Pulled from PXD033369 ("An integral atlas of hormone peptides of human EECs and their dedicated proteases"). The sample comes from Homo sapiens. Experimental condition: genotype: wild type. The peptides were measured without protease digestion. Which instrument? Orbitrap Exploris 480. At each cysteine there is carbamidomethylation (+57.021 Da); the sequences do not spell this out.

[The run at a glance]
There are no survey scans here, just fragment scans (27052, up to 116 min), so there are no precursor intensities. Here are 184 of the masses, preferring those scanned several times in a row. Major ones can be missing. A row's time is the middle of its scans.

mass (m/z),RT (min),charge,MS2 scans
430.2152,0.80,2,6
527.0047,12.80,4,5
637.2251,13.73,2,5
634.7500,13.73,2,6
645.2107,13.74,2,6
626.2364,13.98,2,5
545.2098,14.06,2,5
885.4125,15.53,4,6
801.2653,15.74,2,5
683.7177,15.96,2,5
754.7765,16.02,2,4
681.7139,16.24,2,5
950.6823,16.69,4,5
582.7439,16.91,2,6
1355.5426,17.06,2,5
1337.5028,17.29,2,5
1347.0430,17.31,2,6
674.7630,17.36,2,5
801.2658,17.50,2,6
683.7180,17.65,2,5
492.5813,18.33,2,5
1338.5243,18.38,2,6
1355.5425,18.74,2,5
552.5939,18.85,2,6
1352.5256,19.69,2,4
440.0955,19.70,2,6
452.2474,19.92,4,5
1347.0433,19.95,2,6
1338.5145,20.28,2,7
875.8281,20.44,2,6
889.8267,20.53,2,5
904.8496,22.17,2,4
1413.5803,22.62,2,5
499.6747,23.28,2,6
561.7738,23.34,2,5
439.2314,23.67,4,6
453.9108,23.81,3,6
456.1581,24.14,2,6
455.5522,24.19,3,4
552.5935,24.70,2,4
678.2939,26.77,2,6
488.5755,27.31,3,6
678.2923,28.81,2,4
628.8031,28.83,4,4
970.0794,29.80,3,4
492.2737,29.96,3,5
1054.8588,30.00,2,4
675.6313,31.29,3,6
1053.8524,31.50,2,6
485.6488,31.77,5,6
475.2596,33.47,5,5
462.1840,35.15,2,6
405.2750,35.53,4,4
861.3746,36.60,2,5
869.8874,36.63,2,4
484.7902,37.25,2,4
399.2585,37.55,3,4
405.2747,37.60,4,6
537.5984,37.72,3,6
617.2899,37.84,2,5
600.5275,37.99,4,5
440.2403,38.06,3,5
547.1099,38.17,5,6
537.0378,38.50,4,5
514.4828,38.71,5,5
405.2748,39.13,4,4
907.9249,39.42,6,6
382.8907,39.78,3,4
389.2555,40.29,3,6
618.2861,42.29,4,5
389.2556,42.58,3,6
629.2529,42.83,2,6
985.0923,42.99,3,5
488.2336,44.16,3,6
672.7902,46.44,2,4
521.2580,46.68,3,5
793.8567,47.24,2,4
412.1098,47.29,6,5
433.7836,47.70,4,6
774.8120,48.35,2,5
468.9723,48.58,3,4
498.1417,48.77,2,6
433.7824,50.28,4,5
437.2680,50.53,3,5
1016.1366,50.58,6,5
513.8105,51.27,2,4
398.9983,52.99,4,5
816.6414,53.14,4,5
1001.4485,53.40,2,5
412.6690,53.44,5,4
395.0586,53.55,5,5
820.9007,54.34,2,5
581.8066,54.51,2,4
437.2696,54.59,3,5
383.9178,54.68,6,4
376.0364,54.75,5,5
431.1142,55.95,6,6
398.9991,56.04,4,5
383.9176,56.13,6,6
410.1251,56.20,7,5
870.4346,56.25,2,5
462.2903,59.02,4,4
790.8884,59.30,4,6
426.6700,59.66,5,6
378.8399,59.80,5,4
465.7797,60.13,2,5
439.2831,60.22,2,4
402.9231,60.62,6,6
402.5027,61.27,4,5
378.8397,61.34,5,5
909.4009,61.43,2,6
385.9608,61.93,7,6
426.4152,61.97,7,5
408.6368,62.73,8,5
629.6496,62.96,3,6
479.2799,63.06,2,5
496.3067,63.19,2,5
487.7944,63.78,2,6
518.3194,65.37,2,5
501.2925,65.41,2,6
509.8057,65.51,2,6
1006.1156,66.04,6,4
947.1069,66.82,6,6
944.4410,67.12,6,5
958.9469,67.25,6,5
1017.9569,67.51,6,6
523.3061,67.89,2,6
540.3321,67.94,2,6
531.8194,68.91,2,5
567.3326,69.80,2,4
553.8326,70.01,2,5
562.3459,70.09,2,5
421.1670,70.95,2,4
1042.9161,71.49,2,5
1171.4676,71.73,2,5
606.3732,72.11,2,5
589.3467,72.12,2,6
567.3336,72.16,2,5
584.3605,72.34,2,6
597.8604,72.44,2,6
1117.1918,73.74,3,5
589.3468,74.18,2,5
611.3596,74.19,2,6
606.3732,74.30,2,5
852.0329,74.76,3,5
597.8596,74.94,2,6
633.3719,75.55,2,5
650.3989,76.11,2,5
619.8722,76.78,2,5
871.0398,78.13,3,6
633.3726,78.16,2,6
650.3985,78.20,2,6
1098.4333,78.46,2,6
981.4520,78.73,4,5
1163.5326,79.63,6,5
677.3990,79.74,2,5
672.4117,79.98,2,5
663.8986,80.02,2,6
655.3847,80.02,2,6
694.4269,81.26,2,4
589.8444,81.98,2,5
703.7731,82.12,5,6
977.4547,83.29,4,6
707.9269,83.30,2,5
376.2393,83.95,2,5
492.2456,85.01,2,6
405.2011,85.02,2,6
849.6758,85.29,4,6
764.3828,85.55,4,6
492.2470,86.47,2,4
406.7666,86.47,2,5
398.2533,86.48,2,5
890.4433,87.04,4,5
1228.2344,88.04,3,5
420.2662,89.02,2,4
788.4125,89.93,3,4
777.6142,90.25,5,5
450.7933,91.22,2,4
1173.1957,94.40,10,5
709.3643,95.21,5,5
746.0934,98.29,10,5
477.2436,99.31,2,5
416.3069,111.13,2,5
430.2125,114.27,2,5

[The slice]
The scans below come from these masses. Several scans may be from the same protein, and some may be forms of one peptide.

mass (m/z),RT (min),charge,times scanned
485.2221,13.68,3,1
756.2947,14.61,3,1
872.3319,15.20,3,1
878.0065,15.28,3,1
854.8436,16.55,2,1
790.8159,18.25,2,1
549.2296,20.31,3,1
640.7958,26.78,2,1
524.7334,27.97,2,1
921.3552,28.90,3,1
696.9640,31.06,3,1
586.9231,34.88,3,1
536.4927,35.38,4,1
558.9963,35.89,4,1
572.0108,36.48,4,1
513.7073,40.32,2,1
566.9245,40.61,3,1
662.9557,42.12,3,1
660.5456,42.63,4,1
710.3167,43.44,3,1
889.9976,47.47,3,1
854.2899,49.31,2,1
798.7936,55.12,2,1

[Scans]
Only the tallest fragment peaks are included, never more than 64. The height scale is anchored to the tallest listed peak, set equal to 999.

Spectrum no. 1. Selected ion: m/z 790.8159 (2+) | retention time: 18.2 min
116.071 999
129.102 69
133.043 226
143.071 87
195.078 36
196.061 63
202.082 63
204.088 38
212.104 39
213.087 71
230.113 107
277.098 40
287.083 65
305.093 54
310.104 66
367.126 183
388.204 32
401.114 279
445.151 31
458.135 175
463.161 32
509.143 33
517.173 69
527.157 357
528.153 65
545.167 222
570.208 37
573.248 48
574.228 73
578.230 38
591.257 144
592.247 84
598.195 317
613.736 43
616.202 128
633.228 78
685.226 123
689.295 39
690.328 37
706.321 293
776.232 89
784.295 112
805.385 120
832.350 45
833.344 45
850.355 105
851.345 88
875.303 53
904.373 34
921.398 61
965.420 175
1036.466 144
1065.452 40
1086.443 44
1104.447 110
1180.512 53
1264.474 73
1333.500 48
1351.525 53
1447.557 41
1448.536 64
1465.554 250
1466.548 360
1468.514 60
Call: (-17.03)-QECGSACVKTCSNP
Posterior probability: 0.99
Matched peaks:
- 116.071: y1
- 1466.548: b13 isotope
- 527.157: b5-H2O
- 598.195: b6-H2O
- 706.321: y6
- 401.114: b3
- 1465.554: b13
- 133.043: imm(C(cam))
- 545.167: b5
- 965.420: y8
- 458.135: b4
- 1036.466: y9
- 616.202: b6
- 805.385: y7
- 1104.447: b10
- 230.113: y2
- 776.232: b7
- 1264.474: b11
- 213.087: a2
- 517.173: a5
- 287.083: CGS-H2O internal
- 1448.536: b13-NH3
- 202.082: SN internal
- 305.093: CGS internal
- 875.303: b8
- 1180.512: y11
- 1333.500: b12-H2O
- 1086.443: b10-H2O
- 1447.557: b13-H2O
- 689.295: y6-NH3
- 212.104: y2-H2O
- 578.230: y5
- 463.161: TCSN internal
- 388.204: CVK internal

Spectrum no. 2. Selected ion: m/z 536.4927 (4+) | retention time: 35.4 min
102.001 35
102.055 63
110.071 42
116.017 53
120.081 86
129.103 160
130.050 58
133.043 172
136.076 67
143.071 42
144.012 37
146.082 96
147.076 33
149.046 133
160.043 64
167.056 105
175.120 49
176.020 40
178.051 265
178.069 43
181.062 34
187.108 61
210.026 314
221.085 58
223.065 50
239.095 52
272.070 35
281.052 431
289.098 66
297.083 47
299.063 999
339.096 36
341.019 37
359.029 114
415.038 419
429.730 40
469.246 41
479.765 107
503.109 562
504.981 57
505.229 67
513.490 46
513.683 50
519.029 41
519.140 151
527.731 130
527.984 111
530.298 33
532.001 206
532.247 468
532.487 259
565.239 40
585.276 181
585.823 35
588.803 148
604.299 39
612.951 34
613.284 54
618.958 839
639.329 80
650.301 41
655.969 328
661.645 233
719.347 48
Call: CQTCRCTLGRWVCTER
Posterior probability: 0.99
Matched peaks:
- 618.958: y14 3+
- 661.645: y15 3+
- 585.276: y13 3+
- 133.043: a1
- 588.803: y9 2+
- 639.329: y10 2+
- 289.098: b2
- 102.055: imm(E)
- 175.120: y1
- 719.347: y11 2+
- 565.239: y4
- 272.070: b2-NH3

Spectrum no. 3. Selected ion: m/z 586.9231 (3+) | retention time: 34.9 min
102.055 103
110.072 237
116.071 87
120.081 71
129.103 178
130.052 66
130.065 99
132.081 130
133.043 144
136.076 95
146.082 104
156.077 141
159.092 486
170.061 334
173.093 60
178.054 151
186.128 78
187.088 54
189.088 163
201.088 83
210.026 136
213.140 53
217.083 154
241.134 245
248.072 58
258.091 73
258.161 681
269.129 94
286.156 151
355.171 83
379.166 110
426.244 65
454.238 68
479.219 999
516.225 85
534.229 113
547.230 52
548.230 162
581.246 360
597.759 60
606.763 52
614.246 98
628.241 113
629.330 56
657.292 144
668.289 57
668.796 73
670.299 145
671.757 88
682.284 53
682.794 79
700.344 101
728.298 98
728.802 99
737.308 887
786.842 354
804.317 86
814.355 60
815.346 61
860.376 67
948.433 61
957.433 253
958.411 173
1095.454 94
Call: WVCTERPCPGHCSL
Posterior probability: 0.99
Matched peaks:
- 737.308: y12 2+
- 258.161: a2
- 159.092: imm(W)
- 581.246: precursor-NH3 3+
- 786.842: y13 2+
- 110.072: imm(H)
- 286.156: b2
- 670.299: y6
- 133.043: imm(C(cam))
- 657.292: y11 2+
- 379.166: y3
- 102.055: imm(E)
- 728.802: y12-H2O 2+ isotope
- 728.298: y12-H2O 2+
- 516.225: y4
- 258.091: PC internal
- 815.346: b6-NH3
- 597.759: y10-H2O 2+
- 248.072: CS internal
- 682.284: b11-NH3 2+
- 547.230: b4
- 606.763: y10 2+

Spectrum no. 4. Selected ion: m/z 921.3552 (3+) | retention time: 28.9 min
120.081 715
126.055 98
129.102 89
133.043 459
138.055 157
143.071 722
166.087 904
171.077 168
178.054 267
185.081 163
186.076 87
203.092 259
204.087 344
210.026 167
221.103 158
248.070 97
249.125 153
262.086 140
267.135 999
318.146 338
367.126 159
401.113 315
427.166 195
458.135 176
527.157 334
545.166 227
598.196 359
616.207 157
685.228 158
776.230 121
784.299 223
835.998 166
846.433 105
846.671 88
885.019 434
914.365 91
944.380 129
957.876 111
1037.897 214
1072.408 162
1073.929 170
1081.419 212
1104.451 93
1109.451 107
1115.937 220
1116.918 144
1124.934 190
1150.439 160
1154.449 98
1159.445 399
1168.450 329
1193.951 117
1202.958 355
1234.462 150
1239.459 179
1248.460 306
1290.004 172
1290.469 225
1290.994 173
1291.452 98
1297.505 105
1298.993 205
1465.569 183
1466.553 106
Against scan 1, this peptide measures about 1181.43 Da heavier. Recurring here: scan 1's b3, b4, b5, b6, b7, b10 and b13. Shifted by that mass: that scan's y1 to 1297.505 (y11 here).
Call: (-17.03)-QECGSACVKTCSNPQHSCSSSCTF
Posterior probability: 0.99
Matched peaks:
- 267.135: y2
- 166.087: y1
- 120.081: imm(F)
- 133.043: imm(C(cam))
- 1159.445: b21-H2O 2+
- 598.196: b6-H2O
- 527.157: b5-H2O
- 1168.450: b21 2+
- 401.113: b3
- 1248.460: b22 2+
- 545.166: b5
- 1290.469: b23-NH3 2+
- 1115.937: b20-H2O 2+
- 1037.897: b18 2+
- 1081.419: b19 2+
- 1298.993: b23 2+
- 427.166: y3
- 1124.934: b20 2+
- 1465.569: b13
- 1239.459: b22-H2O 2+
- 458.135: b4
- 1073.929: y18 2+
- 1072.408: b19-H2O 2+
- 616.207: b6
- 249.125: y2-H2O
- 262.086: TC internal
- 944.380: y16 2+
- 776.230: b7
- 957.876: b17 2+
- 1109.451: y19 2+
- 1297.505: y11
- 248.070: CS internal
- 1104.451: b10
- 914.365: b16 2+

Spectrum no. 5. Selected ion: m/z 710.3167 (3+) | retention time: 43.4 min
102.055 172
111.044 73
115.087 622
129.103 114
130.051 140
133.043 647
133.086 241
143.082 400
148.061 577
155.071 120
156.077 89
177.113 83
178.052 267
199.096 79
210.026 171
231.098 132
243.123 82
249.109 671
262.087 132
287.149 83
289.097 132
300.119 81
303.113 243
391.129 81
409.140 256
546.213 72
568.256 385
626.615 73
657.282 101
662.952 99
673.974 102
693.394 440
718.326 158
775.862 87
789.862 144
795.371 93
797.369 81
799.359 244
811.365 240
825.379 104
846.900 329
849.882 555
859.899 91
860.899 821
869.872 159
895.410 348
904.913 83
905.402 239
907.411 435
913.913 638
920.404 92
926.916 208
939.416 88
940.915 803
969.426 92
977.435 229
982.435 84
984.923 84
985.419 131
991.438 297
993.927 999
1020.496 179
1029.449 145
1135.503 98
Call: AACQTCRCTLGRWVCTE
Posterior probability: 0.90
Matched peaks:
- 993.927: y15 2+
- 860.899: b14 2+
- 940.915: b15 2+
- 249.109: y2
- 133.043: imm(C(cam))
- 913.913: y14 2+
- 115.087: a2
- 148.061: y1
- 849.882: y13 2+
- 907.411: y7
- 143.082: b2
- 991.438: b16 2+
- 409.140: y3
- 799.359: y12 2+
- 303.113: b3
- 811.365: b13 2+
- 905.402: y14-NH3 2+
- 1020.496: y8
- 102.055: imm(E)
- 718.326: b12 2+
- 1029.449: y16 2+
- 130.051: y1-H2O
- 231.098: y2-H2O
- 289.097: CQ internal
- 262.087: TC internal
- 985.419: y15-NH3 2+
- 662.952: y15 3+
- 982.435: b16-H2O 2+
- 984.923: y15-H2O 2+
- 904.913: y14-H2O 2+
- 391.129: y3-H2O
- 546.213: b9-H2O 2+

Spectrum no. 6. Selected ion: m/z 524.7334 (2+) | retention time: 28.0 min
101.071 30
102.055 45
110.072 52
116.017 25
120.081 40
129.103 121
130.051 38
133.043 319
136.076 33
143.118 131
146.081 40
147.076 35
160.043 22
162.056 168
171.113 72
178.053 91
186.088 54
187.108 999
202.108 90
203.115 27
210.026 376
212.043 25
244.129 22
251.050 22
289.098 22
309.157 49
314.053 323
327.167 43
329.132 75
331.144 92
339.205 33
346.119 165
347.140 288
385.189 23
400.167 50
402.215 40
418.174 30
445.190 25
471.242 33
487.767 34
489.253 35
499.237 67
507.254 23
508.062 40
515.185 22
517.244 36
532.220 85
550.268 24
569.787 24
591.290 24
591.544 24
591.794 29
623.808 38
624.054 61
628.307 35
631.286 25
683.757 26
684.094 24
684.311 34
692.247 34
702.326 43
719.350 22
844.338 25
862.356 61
Call: GLCSVGQCPA
Posterior probability: 0.99
Matched peaks:
- 187.108: y2
- 133.043: imm(C(cam))
- 347.140: y3
- 346.119: GQC internal
- 143.118: a2
- 331.144: b3
- 532.220: y5
- 171.113: b2
- 499.237: b5-H2O
- 862.356: b8
- 186.088: GQ internal
- 400.167: b4-H2O
- 702.326: b7
- 517.244: b5
- 489.253: a5
- 684.311: b7-H2O
- 101.071: imm(Q)
- 418.174: b4
- 445.190: VGQC internal
- 631.286: y6
- 244.129: SVG internal
- 289.098: QC internal

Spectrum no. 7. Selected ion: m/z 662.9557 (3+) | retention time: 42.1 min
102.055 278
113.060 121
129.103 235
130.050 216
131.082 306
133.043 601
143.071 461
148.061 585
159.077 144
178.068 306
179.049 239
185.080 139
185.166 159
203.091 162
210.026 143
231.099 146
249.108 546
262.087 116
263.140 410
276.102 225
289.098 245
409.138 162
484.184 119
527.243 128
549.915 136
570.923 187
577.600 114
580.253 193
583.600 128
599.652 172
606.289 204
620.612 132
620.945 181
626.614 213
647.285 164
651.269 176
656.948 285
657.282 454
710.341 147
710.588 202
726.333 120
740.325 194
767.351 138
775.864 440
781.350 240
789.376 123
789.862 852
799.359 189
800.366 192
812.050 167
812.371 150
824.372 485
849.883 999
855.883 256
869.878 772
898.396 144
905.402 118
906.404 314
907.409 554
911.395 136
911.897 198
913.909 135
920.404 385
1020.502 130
Compared with scan 5, the neutral mass is about 142.08 Da lighter. The peaks in common include that scan's y1, y2, y3, y7, y8, y12 2+, y13 2+ and y14 2+. Shifted by that mass, divided by the ion's charge: that scan's b12 2+ to 647.285 (b10 2+ here), b13 2+ to 740.325 (b11 2+ here), b14 2+ to 789.862 (b12 2+ here), b15 2+ to 869.878 (b13 2+ here), b16 2+ to 920.404 (b14 2+ here).
Call: CQTCRCTLGRWVCTE
Posterior probability: 0.99
Matched peaks:
- 849.883: y13 2+
- 789.862: b12 2+
- 869.878: b13 2+
- 133.043: a1
- 148.061: y1
- 907.409: y7
- 249.108: y2
- 657.282: precursor-NH3 3+
- 920.404: b14 2+
- 656.948: precursor-H2O 3+
- 102.055: imm(E)
- 289.098: b2
- 781.350: b12-NH3 2+
- 130.050: y1-H2O
- 911.897: b14-NH3 2+
- 740.325: b11 2+
- 799.359: y12 2+
- 647.285: b10 2+
- 409.138: y3
- 710.341: y11-H2O 2+
- 231.099: y2-H2O
- 911.395: b14-H2O 2+
- 913.909: y14 2+
- 1020.502: y8
- 484.184: b7 2+
- 905.402: y14-NH3 2+
- 262.087: TC internal

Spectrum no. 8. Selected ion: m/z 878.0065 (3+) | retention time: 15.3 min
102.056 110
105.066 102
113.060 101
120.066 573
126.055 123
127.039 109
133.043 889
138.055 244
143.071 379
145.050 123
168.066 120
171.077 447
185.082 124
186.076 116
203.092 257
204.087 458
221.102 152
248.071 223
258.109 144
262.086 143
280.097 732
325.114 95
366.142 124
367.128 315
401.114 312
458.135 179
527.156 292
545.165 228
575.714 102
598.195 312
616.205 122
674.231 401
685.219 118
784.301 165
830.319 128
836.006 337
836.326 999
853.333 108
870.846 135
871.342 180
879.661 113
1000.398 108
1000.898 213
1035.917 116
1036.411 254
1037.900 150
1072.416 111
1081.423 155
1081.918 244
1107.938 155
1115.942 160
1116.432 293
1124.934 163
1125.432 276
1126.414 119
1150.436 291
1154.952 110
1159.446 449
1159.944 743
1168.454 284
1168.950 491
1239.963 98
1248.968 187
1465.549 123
Call: QECGSACVKTCSNPQHSCSSSCT
Posterior probability: 0.90
Matched peaks:
- 133.043: imm(C(cam))
- 280.097: y2
- 120.066: y1
- 1168.950: b21-NH3 2+ isotope
- 367.128: y3
- 401.114: b3-NH3
- 1150.436: y10
- 1168.454: b21-NH3 2+
- 1125.432: b20-NH3 2+ isotope
- 1036.411: y18 2+ isotope
- 1081.918: b19-NH3 2+ isotope
- 545.165: b5-NH3
- 1000.898: y17 2+ isotope
- 871.342: y15 2+ isotope
- 458.135: b4-NH3
- 1124.934: b20-NH3 2+
- 1107.938: y20 2+
- 1081.423: b19-NH3 2+
- 1037.900: b18-NH3 2+
- 258.109: b2
- 262.086: y2-H2O
- 870.846: y15 2+
- 1465.549: b13-NH3
- 616.205: b6-NH3
- 1035.917: y18 2+
- 102.056: y1-H2O
- 1000.398: y17 2+
- 575.714: y10 2+

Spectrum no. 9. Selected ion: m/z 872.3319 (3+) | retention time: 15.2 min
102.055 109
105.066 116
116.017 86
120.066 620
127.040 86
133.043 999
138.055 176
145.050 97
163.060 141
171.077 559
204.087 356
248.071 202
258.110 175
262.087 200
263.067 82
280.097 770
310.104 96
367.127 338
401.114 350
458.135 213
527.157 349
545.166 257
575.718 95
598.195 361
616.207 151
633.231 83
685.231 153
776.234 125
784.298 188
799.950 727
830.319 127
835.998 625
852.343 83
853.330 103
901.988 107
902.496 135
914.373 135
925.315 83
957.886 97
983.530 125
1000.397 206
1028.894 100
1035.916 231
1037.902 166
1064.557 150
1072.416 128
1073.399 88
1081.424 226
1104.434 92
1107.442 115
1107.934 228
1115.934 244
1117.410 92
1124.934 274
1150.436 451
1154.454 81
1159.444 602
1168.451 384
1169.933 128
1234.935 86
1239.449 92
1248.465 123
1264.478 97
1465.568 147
Relative to scan 8, this peptide measures about 17.02 Da lighter. Recurring here: that scan's y1, y2, y3, y10, y10 2+, y17 2+, y18 2+ and y20 2+.
Call: (-17.03)-QECGSACVKTCSNPQHSCSSSCT
Posterior probability: 0.99
Matched peaks:
- 133.043: imm(C(cam))
- 280.097: y2
- 120.066: y1
- 1159.444: b21-H2O 2+
- 1150.436: y10
- 1168.451: b21 2+
- 598.195: b6-H2O
- 401.114: b3
- 527.157: b5-H2O
- 367.127: y3
- 1124.934: b20 2+
- 545.166: b5
- 1115.934: b20-H2O 2+
- 1035.916: y18 2+
- 1107.934: y20 2+
- 1081.424: b19 2+
- 458.135: b4
- 1000.397: y17 2+
- 248.071: CS internal
- 262.087: y2-H2O
- 1037.902: b18 2+
- 616.207: b6
- 1465.568: b13
- 914.373: b16 2+
- 1072.416: b19-H2O 2+
- 776.234: b7
- 1248.465: b22 2+
- 102.055: y1-H2O
- 1028.894: b18-H2O 2+
- 1264.478: b11
- 957.886: b17 2+
- 575.718: y10 2+
- 1239.449: b22-H2O 2+
- 1104.434: b10
- 925.315: y8

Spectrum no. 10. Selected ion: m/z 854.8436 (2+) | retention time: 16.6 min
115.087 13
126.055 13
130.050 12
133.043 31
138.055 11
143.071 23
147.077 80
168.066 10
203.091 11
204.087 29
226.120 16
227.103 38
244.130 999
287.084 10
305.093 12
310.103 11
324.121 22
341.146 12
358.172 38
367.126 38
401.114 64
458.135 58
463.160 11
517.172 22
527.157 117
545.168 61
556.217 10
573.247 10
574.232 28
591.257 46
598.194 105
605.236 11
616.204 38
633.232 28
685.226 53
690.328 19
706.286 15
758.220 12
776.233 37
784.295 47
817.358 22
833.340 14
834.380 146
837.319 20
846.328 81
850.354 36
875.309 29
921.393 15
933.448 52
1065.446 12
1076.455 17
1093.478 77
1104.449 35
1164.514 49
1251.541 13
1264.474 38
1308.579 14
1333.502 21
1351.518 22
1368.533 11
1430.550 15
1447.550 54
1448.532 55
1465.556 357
Compared with scan 1, this peptide measures about 128.06 Da heavier. The peaks in common include scan 1's b4, b5, b6, b7, b8, b10, b11 and b13. Moved by the same mass: scan 1's y1 to 244.130 (y2 here), y2 to 358.172 (y3 here), y5 to 706.286 (y6 here), y6 to 834.380 (y7 here), y7 to 933.448 (y8 here).
Call: (-17.03)-QECGSACVKTCSNPQ
Posterior probability: 0.99
Matched peaks:
- 244.130: y2
- 1465.556: b13
- 834.380: y7
- 527.157: b5-H2O
- 598.194: b6-H2O
- 846.328: precursor-NH3 2+
- 147.077: y1
- 1093.478: y9
- 401.114: b3
- 545.168: b5
- 458.135: b4
- 1448.532: b13-NH3
- 1447.550: b13-H2O
- 933.448: y8
- 1164.514: y10
- 358.172: y3
- 616.204: b6
- 1264.474: b11
- 227.103: y2-NH3
- 776.233: b7
- 1104.449: b10
- 133.043: imm(C(cam))
- 875.309: b8
- 1351.518: b12
- 517.172: a5
- 817.358: y7-NH3
- 1333.502: b12-H2O
- 1076.455: y9-NH3
- 226.120: y2-H2O
- 706.286: y6
- 1308.579: y12
- 1251.541: y11
- 130.050: y1-NH3
- 758.220: b7-H2O
- 341.146: y3-NH3
- 305.093: CGS internal
- 463.160: TCSN internal
- 605.236: y5
- 287.084: CGS-H2O internal

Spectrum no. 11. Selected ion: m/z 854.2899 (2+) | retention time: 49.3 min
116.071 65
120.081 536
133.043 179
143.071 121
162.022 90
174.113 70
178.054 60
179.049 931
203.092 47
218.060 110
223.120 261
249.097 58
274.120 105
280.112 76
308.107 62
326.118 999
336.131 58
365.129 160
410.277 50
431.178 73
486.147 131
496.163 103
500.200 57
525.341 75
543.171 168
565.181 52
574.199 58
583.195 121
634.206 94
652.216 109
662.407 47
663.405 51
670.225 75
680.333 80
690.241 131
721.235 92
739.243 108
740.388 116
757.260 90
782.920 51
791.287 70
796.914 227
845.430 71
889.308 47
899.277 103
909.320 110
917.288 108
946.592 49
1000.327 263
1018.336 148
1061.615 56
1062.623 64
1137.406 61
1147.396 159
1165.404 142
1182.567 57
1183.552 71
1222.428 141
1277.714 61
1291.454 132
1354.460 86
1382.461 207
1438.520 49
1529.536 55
Call: (-17.03)-QHSCSSSCTFGCFC
Posterior probability: 0.99
Matched peaks:
- 326.118: y2
- 179.049: y1
- 120.081: imm(F)
- 1000.327: b9-H2O
- 1382.461: b12
- 133.043: imm(C(cam))
- 543.171: y4
- 365.129: FGC internal
- 1147.396: b10-H2O
- 1018.336: b9
- 1165.404: b10
- 1222.428: b11
- 690.241: y5
- 486.147: y3
- 583.195: b5
- 218.060: GC internal
- 652.216: b6-H2O
- 739.243: b7-H2O
- 917.288: b8
- 899.277: b8-H2O
- 496.163: b4
- 757.260: b7
- 1354.460: a12
- 670.225: b6
- 791.287: y6
- 308.107: y2-H2O
- 1137.406: a10
- 249.097: b2
- 574.199: b10-H2O 2+
- 336.131: b3
- 1529.536: b13
- 565.181: b5-H2O

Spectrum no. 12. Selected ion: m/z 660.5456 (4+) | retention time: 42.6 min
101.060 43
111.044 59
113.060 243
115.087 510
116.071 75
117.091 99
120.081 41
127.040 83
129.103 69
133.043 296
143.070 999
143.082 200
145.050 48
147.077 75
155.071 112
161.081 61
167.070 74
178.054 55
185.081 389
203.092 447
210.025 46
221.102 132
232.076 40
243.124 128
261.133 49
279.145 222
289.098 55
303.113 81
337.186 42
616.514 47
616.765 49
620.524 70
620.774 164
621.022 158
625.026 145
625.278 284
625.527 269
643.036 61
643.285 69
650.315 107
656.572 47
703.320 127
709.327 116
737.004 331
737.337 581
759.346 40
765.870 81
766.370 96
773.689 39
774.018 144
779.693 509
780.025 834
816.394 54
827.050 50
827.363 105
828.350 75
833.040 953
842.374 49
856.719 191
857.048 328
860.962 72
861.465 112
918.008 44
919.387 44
Against scan 5, the neutral mass is about 510.23 Da heavier. The peaks in common include that scan's b2 and b3. Moved by the same mass, divided by the ion's charge: that scan's y2 to 759.346 (y6 here), y15 3+ to 833.040 (y19 3+ here).
Call: AACQTCRCTLGRWVCTERPCP
Posterior probability: 0.99
Matched peaks:
- 833.040: y19 3+
- 780.025: y18 3+ isotope
- 737.337: y17 3+ isotope
- 115.087: a2
- 779.693: y18 3+
- 737.004: y17 3+
- 857.048: y20 3+ isotope
- 133.043: imm(C(cam))
- 625.278: y19 4+ isotope
- 625.527: y19 4+ 2nd isotope
- 143.082: b2
- 856.719: y20 3+
- 625.026: y19 4+
- 703.320: y16 3+
- 709.327: y11 2+
- 766.370: y12 2+ isotope
- 303.113: b3
- 765.870: y12 2+
- 116.071: y1
- 816.394: y13 2+
- 919.387: y7
- 759.346: y6

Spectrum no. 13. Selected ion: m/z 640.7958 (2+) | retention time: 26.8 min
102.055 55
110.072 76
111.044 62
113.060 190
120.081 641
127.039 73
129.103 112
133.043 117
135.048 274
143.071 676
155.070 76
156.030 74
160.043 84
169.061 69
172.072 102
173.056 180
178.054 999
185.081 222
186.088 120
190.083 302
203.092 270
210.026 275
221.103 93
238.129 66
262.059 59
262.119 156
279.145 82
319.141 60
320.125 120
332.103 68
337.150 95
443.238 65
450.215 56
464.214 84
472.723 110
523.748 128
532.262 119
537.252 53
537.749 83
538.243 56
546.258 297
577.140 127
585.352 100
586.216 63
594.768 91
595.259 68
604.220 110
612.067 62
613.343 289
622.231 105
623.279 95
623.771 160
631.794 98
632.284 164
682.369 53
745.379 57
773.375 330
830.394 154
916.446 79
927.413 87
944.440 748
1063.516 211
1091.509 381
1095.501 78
Call: GQTRGLCGNFNG
Posterior probability: 0.99
Matched peaks:
- 944.440: b9
- 120.081: imm(F)
- 1091.509: b10
- 773.375: b7
- 190.083: y2
- 546.258: b10 2+
- 613.343: b6
- 1063.516: a10
- 173.056: y2-NH3
- 632.284: precursor-NH3 2+
- 262.119: NF internal
- 830.394: b8
- 186.088: b2
- 320.125: y3-NH3
- 133.043: imm(C(cam))
- 472.723: b9 2+
- 172.072: y2-H2O
- 585.352: a6
- 631.794: precursor-H2O 2+
- 337.150: y3
- 594.768: b11-NH3 2+
- 927.413: b9-NH3
- 464.214: b9-NH3 2+
- 537.749: b10-NH3 2+
- 916.446: a9
- 1095.501: y10
- 169.061: b2-NH3
- 332.103: CGN internal
- 443.238: b4
- 319.141: y3-H2O
- 745.379: a7
- 537.252: b10-H2O 2+

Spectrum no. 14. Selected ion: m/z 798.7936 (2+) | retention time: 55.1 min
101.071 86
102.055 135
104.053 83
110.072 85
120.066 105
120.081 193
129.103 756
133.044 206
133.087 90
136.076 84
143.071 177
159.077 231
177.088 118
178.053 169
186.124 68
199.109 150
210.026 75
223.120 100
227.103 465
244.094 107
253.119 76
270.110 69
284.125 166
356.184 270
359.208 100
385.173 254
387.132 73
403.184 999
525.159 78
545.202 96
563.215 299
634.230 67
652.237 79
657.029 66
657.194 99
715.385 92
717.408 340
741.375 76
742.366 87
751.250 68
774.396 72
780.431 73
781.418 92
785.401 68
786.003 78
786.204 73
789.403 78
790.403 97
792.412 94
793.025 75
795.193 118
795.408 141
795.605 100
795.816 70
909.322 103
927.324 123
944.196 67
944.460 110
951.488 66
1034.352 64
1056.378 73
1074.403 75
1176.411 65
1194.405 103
Call: SSSCTFGCFCPEGT
Posterior probability: 0.90
Matched peaks:
- 403.184: y4
- 563.215: y5
- 385.173: y4-H2O
- 159.077: y2-H2O
- 133.044: imm(C(cam))
- 120.081: imm(F)
- 284.125: PEG internal
- 102.055: y1-H2O
- 177.088: y2
- 244.094: b3-H2O
- 120.066: y1
- 909.322: y8-H2O
- 1194.405: b10
- 545.202: y5-H2O
- 652.237: b6-H2O
- 525.159: GCFC internal
- 1074.403: y9
- 387.132: CPE internal

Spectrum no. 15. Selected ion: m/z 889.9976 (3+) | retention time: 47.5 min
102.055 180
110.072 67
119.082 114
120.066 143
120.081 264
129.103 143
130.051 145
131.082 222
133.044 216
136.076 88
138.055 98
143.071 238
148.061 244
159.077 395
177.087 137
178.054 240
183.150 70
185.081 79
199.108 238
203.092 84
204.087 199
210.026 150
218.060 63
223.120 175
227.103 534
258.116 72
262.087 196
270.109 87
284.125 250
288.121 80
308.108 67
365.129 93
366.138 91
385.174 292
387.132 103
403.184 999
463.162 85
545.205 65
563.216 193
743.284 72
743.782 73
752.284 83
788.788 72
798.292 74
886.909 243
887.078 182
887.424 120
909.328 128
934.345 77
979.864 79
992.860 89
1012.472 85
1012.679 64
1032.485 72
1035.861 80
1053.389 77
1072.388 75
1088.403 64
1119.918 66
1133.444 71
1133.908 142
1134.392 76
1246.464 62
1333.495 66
Compared with scan 14, this peptide measures about 1071.40 Da heavier. Shared peaks include that scan's y1, y2, y4 and y5.
Call: TCSNPQHSCSSSCTFGCFCPEGT
Posterior probability: 0.90
Matched peaks:
- 403.184: y4
- 159.077: y2-H2O
- 385.174: y4-H2O
- 120.081: imm(F)
- 284.125: PEG internal
- 133.044: imm(C(cam))
- 262.087: b2
- 563.216: y5
- 102.055: y1-H2O
- 120.066: y1
- 177.087: y2
- 909.328: y8-H2O
- 387.132: CPE internal
- 365.129: FGC internal
- 463.162: b4
- 288.121: y3-H2O
- 1053.389: b18 2+
- 1072.388: b9
- 788.788: b14-H2O 2+
- 110.072: imm(H)
- 1333.495: b12
- 545.205: y5-H2O
- 1246.464: b11

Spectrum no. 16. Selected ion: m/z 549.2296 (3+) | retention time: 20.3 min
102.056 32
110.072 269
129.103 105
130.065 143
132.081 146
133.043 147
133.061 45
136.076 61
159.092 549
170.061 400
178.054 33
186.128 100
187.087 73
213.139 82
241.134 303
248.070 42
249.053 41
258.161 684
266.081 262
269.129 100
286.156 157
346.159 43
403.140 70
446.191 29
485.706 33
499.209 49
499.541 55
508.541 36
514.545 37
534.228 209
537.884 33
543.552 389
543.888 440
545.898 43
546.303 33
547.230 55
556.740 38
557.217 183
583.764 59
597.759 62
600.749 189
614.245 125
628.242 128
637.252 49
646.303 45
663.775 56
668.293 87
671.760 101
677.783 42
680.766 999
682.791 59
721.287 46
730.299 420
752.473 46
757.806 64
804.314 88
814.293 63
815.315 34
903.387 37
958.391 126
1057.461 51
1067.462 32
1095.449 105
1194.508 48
Relative to scan 3, the neutral mass is about 113.08 Da lighter. Shared peaks include that scan's b2 and b4. Moved by the same mass, divided by the ion's charge: that scan's y3 to 266.081 (y2 here), y4 to 403.140 (y3 here), y6 to 557.217 (y5 here), y11 2+ to 600.749 (y10 2+ here), y12 2+ to 680.766 (y11 2+ here).
Call: WVCTERPCPGHCS
Posterior probability: 0.99
Matched peaks:
- 680.766: y11 2+
- 258.161: a2
- 159.092: imm(W)
- 543.888: precursor-NH3 3+ isotope
- 730.299: y12 2+
- 543.552: precursor-NH3 3+
- 110.072: imm(H)
- 266.081: y2
- 600.749: y10 2+
- 557.217: y5
- 286.156: b2
- 133.043: imm(C(cam))
- 671.760: y11-H2O 2+
- 403.140: y3
- 814.293: y7
- 547.230: b4
- 721.287: y12-H2O 2+
- 248.070: y2-H2O
- 485.706: y8 2+
- 102.056: imm(E)
- 446.191: b3

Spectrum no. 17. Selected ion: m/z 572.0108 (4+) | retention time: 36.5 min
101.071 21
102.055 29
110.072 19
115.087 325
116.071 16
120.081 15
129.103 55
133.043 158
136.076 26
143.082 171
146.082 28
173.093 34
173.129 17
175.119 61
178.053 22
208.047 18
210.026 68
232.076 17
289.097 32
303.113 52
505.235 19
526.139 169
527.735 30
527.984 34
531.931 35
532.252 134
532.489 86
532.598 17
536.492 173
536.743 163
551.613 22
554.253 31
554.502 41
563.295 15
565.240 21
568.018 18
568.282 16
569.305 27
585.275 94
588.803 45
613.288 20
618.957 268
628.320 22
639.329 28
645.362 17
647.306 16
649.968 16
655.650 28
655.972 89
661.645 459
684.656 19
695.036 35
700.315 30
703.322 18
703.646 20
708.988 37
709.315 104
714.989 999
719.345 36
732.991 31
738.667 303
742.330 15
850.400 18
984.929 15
Relative to scan 2, this peptide measures about 142.07 Da heavier. Recurring here: scan 2's y1, y4, y9 2+, y10 2+, y11 2+, y13 3+, y14 3+ and y15 3+.
Call: AACQTCRCTLGRWVCTER
Posterior probability: 0.99
Matched peaks:
- 714.989: y16 3+
- 661.645: y15 3+
- 115.087: a2
- 738.667: y17 3+
- 618.957: y14 3+
- 536.492: y16 4+
- 143.082: b2
- 536.743: y16 4+ isotope
- 133.043: imm(C(cam))
- 709.315: b12-H2O 2+
- 585.275: y13 3+
- 175.119: y1
- 303.113: b3
- 588.803: y9 2+
- 554.502: y17 4+ isotope
- 719.345: y11 2+
- 531.931: y12 3+
- 289.097: CQ internal
- 554.253: y17 4+
- 102.055: imm(E)
- 639.329: y10 2+
- 101.071: imm(Q)
- 565.240: y4
- 232.076: AC internal

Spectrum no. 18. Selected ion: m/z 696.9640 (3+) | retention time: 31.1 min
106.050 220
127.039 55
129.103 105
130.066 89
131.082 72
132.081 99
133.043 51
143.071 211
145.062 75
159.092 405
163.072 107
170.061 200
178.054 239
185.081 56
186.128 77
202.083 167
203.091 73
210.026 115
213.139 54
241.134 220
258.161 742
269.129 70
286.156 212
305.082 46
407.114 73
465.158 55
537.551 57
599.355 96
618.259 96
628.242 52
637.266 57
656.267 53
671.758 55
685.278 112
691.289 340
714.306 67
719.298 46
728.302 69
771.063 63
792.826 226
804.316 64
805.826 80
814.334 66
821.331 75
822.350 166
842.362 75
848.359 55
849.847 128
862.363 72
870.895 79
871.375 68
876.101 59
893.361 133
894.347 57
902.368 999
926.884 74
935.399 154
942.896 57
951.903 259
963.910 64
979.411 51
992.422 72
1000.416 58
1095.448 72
Relative to scan 3, the neutral mass is about 330.12 Da heavier. Shared peaks include scan 3's b2. Moved by the same mass, divided by the ion's charge: that scan's y6 to 1000.416 (y10 here), y11 2+ to 822.350 (y15 2+ here), y12 2+ to 902.368 (y16 2+ here), y13 2+ to 951.903 (y17 2+ here).
Call: WVCTERPCPGHCSLEGGS
Posterior probability: 0.90
Matched peaks:
- 902.368: y16 2+
- 258.161: a2
- 159.092: imm(W)
- 691.289: precursor-NH3 3+
- 951.903: y17 2+
- 106.050: y1
- 286.156: b2
- 202.083: y3-H2O
- 822.350: y15 2+
- 935.399: b15 2+
- 893.361: y16-H2O 2+
- 163.072: y2
- 805.826: b13-NH3 2+
- 145.062: y2-H2O
- 926.884: b15-NH3 2+
- 992.422: b17 2+
- 862.363: b14-NH3 2+
- 814.334: b13 2+
- 963.910: b16 2+
- 1000.416: y10
- 942.896: y17-H2O 2+
- 133.043: imm(C(cam))

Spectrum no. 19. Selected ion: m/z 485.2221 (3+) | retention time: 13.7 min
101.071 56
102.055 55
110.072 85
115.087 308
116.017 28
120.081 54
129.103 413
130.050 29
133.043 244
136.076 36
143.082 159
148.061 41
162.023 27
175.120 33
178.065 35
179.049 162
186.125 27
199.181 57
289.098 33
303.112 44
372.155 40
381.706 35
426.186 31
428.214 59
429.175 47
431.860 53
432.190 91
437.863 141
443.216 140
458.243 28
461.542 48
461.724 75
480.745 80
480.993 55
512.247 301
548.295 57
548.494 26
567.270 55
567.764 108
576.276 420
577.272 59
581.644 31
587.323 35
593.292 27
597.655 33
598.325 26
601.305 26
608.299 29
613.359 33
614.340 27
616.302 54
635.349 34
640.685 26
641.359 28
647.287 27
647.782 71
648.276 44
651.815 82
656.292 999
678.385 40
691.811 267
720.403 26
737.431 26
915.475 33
Against scan 5, this peptide measures about 675.28 Da lighter. Shared peaks include scan 5's b2 and b3. Moved by the same mass, divided by the ion's charge: scan 5's y12 2+ to 461.724 (y7 2+ here), y13 2+ to 512.247 (y8 2+ here), y14 2+ to 576.276 (y9 2+ here), y15 2+ to 656.292 (y10 2+ here), y15 3+ to 437.863 (y10 3+ here).
Call: AACQTCRCTLGR
Posterior probability: 0.99
Matched peaks:
- 656.292: y10 2+
- 576.276: y9 2+
- 115.087: a2
- 512.247: y8 2+
- 691.811: y11 2+
- 133.043: imm(C(cam))
- 143.082: b2
- 437.863: y10 3+
- 567.764: y9-NH3 2+
- 432.190: CTLG internal
- 461.724: y7 2+
- 647.782: y10-NH3 2+
- 101.071: imm(Q)
- 567.270: y9-H2O 2+
- 461.542: y11 3+
- 303.112: b3
- 381.706: y6 2+
- 175.120: y1
- 289.098: CQ internal
- 647.287: y10-H2O 2+

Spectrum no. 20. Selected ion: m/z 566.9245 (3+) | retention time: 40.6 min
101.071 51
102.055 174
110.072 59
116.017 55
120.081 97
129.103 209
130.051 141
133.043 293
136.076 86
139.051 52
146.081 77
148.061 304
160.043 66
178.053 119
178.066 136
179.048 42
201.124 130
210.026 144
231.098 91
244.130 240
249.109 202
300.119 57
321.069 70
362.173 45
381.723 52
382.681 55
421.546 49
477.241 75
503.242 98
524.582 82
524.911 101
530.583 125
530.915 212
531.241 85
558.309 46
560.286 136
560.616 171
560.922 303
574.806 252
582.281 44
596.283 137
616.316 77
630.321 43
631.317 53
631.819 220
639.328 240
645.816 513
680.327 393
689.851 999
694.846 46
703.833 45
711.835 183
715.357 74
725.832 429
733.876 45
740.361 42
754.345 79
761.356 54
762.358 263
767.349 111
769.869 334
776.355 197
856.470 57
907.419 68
Compared with scan 7, the neutral mass is about 288.09 Da lighter. The peaks in common include scan 7's y1, y2 and y7. Shifted by that mass, divided by the ion's charge: that scan's b10 2+ to 503.242 (b8 2+ here), b11 2+ to 596.283 (b9 2+ here), b12 2+ to 645.816 (b10 2+ here), b13 2+ to 725.832 (b11 2+ here), b14 2+ to 776.355 (b12 2+ here).
Call: TCRCTLGRWVCTE
Posterior probability: 0.99
Matched peaks:
- 645.816: b10 2+
- 725.832: b11 2+
- 148.061: y1
- 560.922: precursor-H2O 3+
- 133.043: imm(C(cam))
- 249.109: y2
- 776.355: b12 2+
- 102.055: imm(E)
- 130.051: y1-H2O
- 596.283: b9 2+
- 767.349: b12-H2O 2+
- 503.242: b8 2+
- 231.098: y2-H2O
- 907.419: y7

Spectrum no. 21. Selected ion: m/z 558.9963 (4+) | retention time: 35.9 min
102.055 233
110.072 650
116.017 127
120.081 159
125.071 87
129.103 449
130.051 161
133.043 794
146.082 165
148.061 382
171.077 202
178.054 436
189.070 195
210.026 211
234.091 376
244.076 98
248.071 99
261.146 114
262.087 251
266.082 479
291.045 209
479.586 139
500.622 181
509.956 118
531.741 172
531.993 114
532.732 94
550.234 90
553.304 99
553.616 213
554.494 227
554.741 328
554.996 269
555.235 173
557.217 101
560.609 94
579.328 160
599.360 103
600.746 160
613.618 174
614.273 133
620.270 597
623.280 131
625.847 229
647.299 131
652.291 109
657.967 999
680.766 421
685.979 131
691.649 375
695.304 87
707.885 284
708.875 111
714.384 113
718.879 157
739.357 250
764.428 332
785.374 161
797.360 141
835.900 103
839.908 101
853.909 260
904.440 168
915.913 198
Compared with scan 16, the neutral mass is about 587.29 Da heavier. The peaks in common include that scan's y2, y5, y10 2+ and y11 2+.
Call: CTLGRWVCTERPCPGHCS
Posterior probability: 0.99
Matched peaks:
- 657.967: y16 3+
- 133.043: a1
- 110.072: imm(H)
- 620.270: y15 3+
- 266.082: y2
- 680.766: y11 2+
- 234.091: a2
- 691.649: y17 3+
- 554.741: precursor-NH3 4+
- 554.996: precursor-NH3 4+ isotope
- 262.087: b2
- 102.055: imm(E)
- 554.494: precursor-H2O 4+
- 915.913: b15 2+
- 600.746: y10 2+
- 623.280: b10-H2O 2+
- 557.217: y5
- 248.071: y2-H2O
- 244.076: b2-H2O

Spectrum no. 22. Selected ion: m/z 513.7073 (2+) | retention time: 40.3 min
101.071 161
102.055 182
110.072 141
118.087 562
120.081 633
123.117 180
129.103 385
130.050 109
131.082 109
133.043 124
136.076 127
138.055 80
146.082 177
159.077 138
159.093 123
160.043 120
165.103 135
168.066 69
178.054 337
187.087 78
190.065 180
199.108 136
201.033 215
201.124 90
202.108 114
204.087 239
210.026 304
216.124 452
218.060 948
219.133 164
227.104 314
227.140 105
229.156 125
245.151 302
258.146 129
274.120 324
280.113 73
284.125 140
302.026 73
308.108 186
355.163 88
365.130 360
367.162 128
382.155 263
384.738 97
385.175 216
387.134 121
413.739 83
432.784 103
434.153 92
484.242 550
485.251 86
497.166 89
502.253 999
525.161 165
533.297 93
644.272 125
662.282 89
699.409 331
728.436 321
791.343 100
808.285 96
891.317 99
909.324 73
Call: GCFCPEGTV
Posterior probability: 0.99
Matched peaks:
- 502.253: y5
- 218.060: b2
- 120.081: imm(F)
- 118.087: y1
- 484.242: y5-H2O
- 365.130: b3
- 227.104: PE internal
- 385.175: PEGT internal
- 308.108: CF internal
- 102.055: imm(E)
- 190.065: a2
- 525.161: b4
- 219.133: y2
- 284.125: PEG internal
- 159.077: GT internal
- 199.108: PE-CO internal
- 258.146: y3-H2O
- 644.272: y6-H2O
- 133.043: imm(C(cam))
- 387.134: CPE internal
- 131.082: GT-CO internal
- 791.343: y7-H2O
- 891.317: b8-H2O
- 808.285: b7
- 201.124: y2-H2O
- 497.166: a4
- 662.282: y6
- 280.113: CF-CO internal
- 909.324: b8

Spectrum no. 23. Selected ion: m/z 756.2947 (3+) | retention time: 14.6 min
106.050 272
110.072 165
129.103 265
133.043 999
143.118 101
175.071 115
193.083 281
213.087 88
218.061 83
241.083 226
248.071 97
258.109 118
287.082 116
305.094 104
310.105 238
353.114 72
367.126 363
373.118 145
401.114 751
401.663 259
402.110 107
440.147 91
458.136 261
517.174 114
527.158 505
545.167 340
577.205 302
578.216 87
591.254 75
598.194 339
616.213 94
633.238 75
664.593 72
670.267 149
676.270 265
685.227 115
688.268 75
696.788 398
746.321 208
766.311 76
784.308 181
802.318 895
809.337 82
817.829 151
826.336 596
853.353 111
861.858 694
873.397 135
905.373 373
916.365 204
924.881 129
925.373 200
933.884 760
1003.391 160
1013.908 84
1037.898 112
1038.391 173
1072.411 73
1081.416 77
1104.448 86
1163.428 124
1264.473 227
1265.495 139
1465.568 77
Relative to scan 9, the neutral mass is about 348.11 Da lighter. Recurring here: that scan's b3, b4, b5, b10, b11, b13, b18 2+ and b19 2+. Moved by the same mass, divided by the ion's charge: scan 9's y8 to 577.205 (y5 here), y10 to 802.318 (y7 here), y10 2+ to 401.663 (y7 2+ here), y17 2+ to 826.336 (y14 2+ here), y18 2+ to 861.858 (y15 2+ here).
Call: (-17.03)-QECGSACVKTCSNPQHSCSS
Posterior probability: 0.99
Matched peaks:
- 133.043: imm(C(cam))
- 802.318: y7
- 933.884: y17 2+
- 401.114: b3
- 861.858: y15 2+
- 826.336: y14 2+
- 527.158: b5-H2O
- 696.788: y12 2+
- 905.373: y16 2+
- 545.167: b5
- 598.194: b6-H2O
- 577.205: y5
- 193.083: y2
- 106.050: y1
- 676.270: y18 3+
- 458.136: b4
- 401.663: y7 2+
- 1264.473: b11
- 241.083: b2
- 746.321: y13 2+
- 916.365: y8
- 925.373: y17-NH3 2+
- 784.308: y7-H2O
- 1038.391: b18 2+ isotope
- 110.072: imm(H)
- 817.829: y14-NH3 2+
- 373.118: a3
- 924.881: y17-H2O 2+
- 1163.428: y10
- 287.082: CGS-H2O internal
- 175.071: y2-H2O
- 517.174: a5
- 1037.898: b18 2+
- 305.094: CGS internal
- 248.071: CS internal
- 440.147: y4
- 213.087: a2
- 1104.448: b10
- 1013.908: y18 2+
- 218.061: CG internal
- 1081.416: b19 2+
- 1465.568: b13
- 688.268: y12-NH3 2+
- 1072.411: b19-H2O 2+
- 353.114: y3

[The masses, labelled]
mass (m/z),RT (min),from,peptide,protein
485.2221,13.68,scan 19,AACQTCRCTLGR,MUC6
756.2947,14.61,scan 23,(-17.03)-QECGSACVKTCSNPQHSCSS,MUC6
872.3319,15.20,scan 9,(-17.03)-QECGSACVKTCSNPQHSCSSSCT,MUC6
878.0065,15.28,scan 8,QECGSACVKTCSNPQHSCSSSCT,MUC6
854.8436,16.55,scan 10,(-17.03)-QECGSACVKTCSNPQ,MUC6
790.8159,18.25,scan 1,(-17.03)-QECGSACVKTCSNP,MUC6
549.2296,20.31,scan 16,WVCTERPCPGHCS,MUC6
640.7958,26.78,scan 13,GQTRGLCGNFNG,MUC6
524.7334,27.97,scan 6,GLCSVGQCPA,MUC6
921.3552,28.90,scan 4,(-17.03)-QECGSACVKTCSNPQHSCSSSCTF,MUC6
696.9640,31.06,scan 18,WVCTERPCPGHCSLEGGS,MUC6
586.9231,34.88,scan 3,WVCTERPCPGHCSL,MUC6
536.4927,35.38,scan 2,CQTCRCTLGRWVCTER,MUC6
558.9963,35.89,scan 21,CTLGRWVCTERPCPGHCS,MUC6
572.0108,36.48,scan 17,AACQTCRCTLGRWVCTER,MUC6
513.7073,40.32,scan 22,GCFCPEGTV,MUC6 (or a close relative)
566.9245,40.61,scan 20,TCRCTLGRWVCTE,MUC6
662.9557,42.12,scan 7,CQTCRCTLGRWVCTE,MUC6
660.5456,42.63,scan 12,AACQTCRCTLGRWVCTERPCP,MUC6
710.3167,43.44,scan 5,AACQTCRCTLGRWVCTE,MUC6
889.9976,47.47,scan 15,TCSNPQHSCSSSCTFGCFCPEGT,MUC6
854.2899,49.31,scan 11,(-17.03)-QHSCSSSCTFGCFC,MUC6
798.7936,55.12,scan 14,SSSCTFGCFCPEGT,MUC6

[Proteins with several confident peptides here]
- Scans 1, 2, 3, 4, 5, 6, 7, 8, 9, 10, 11, 12, 13, 14, 15, 16, 17, 18, 19, 20, 21, 22 and 23: 22 peptides of Mucin-6 (MUC6, Q6W4X9). These scans cover residues 295-304, 309-341, 374-403 and 527-538 of its 2439 residues. 1 of the peptides could also come from a close relative.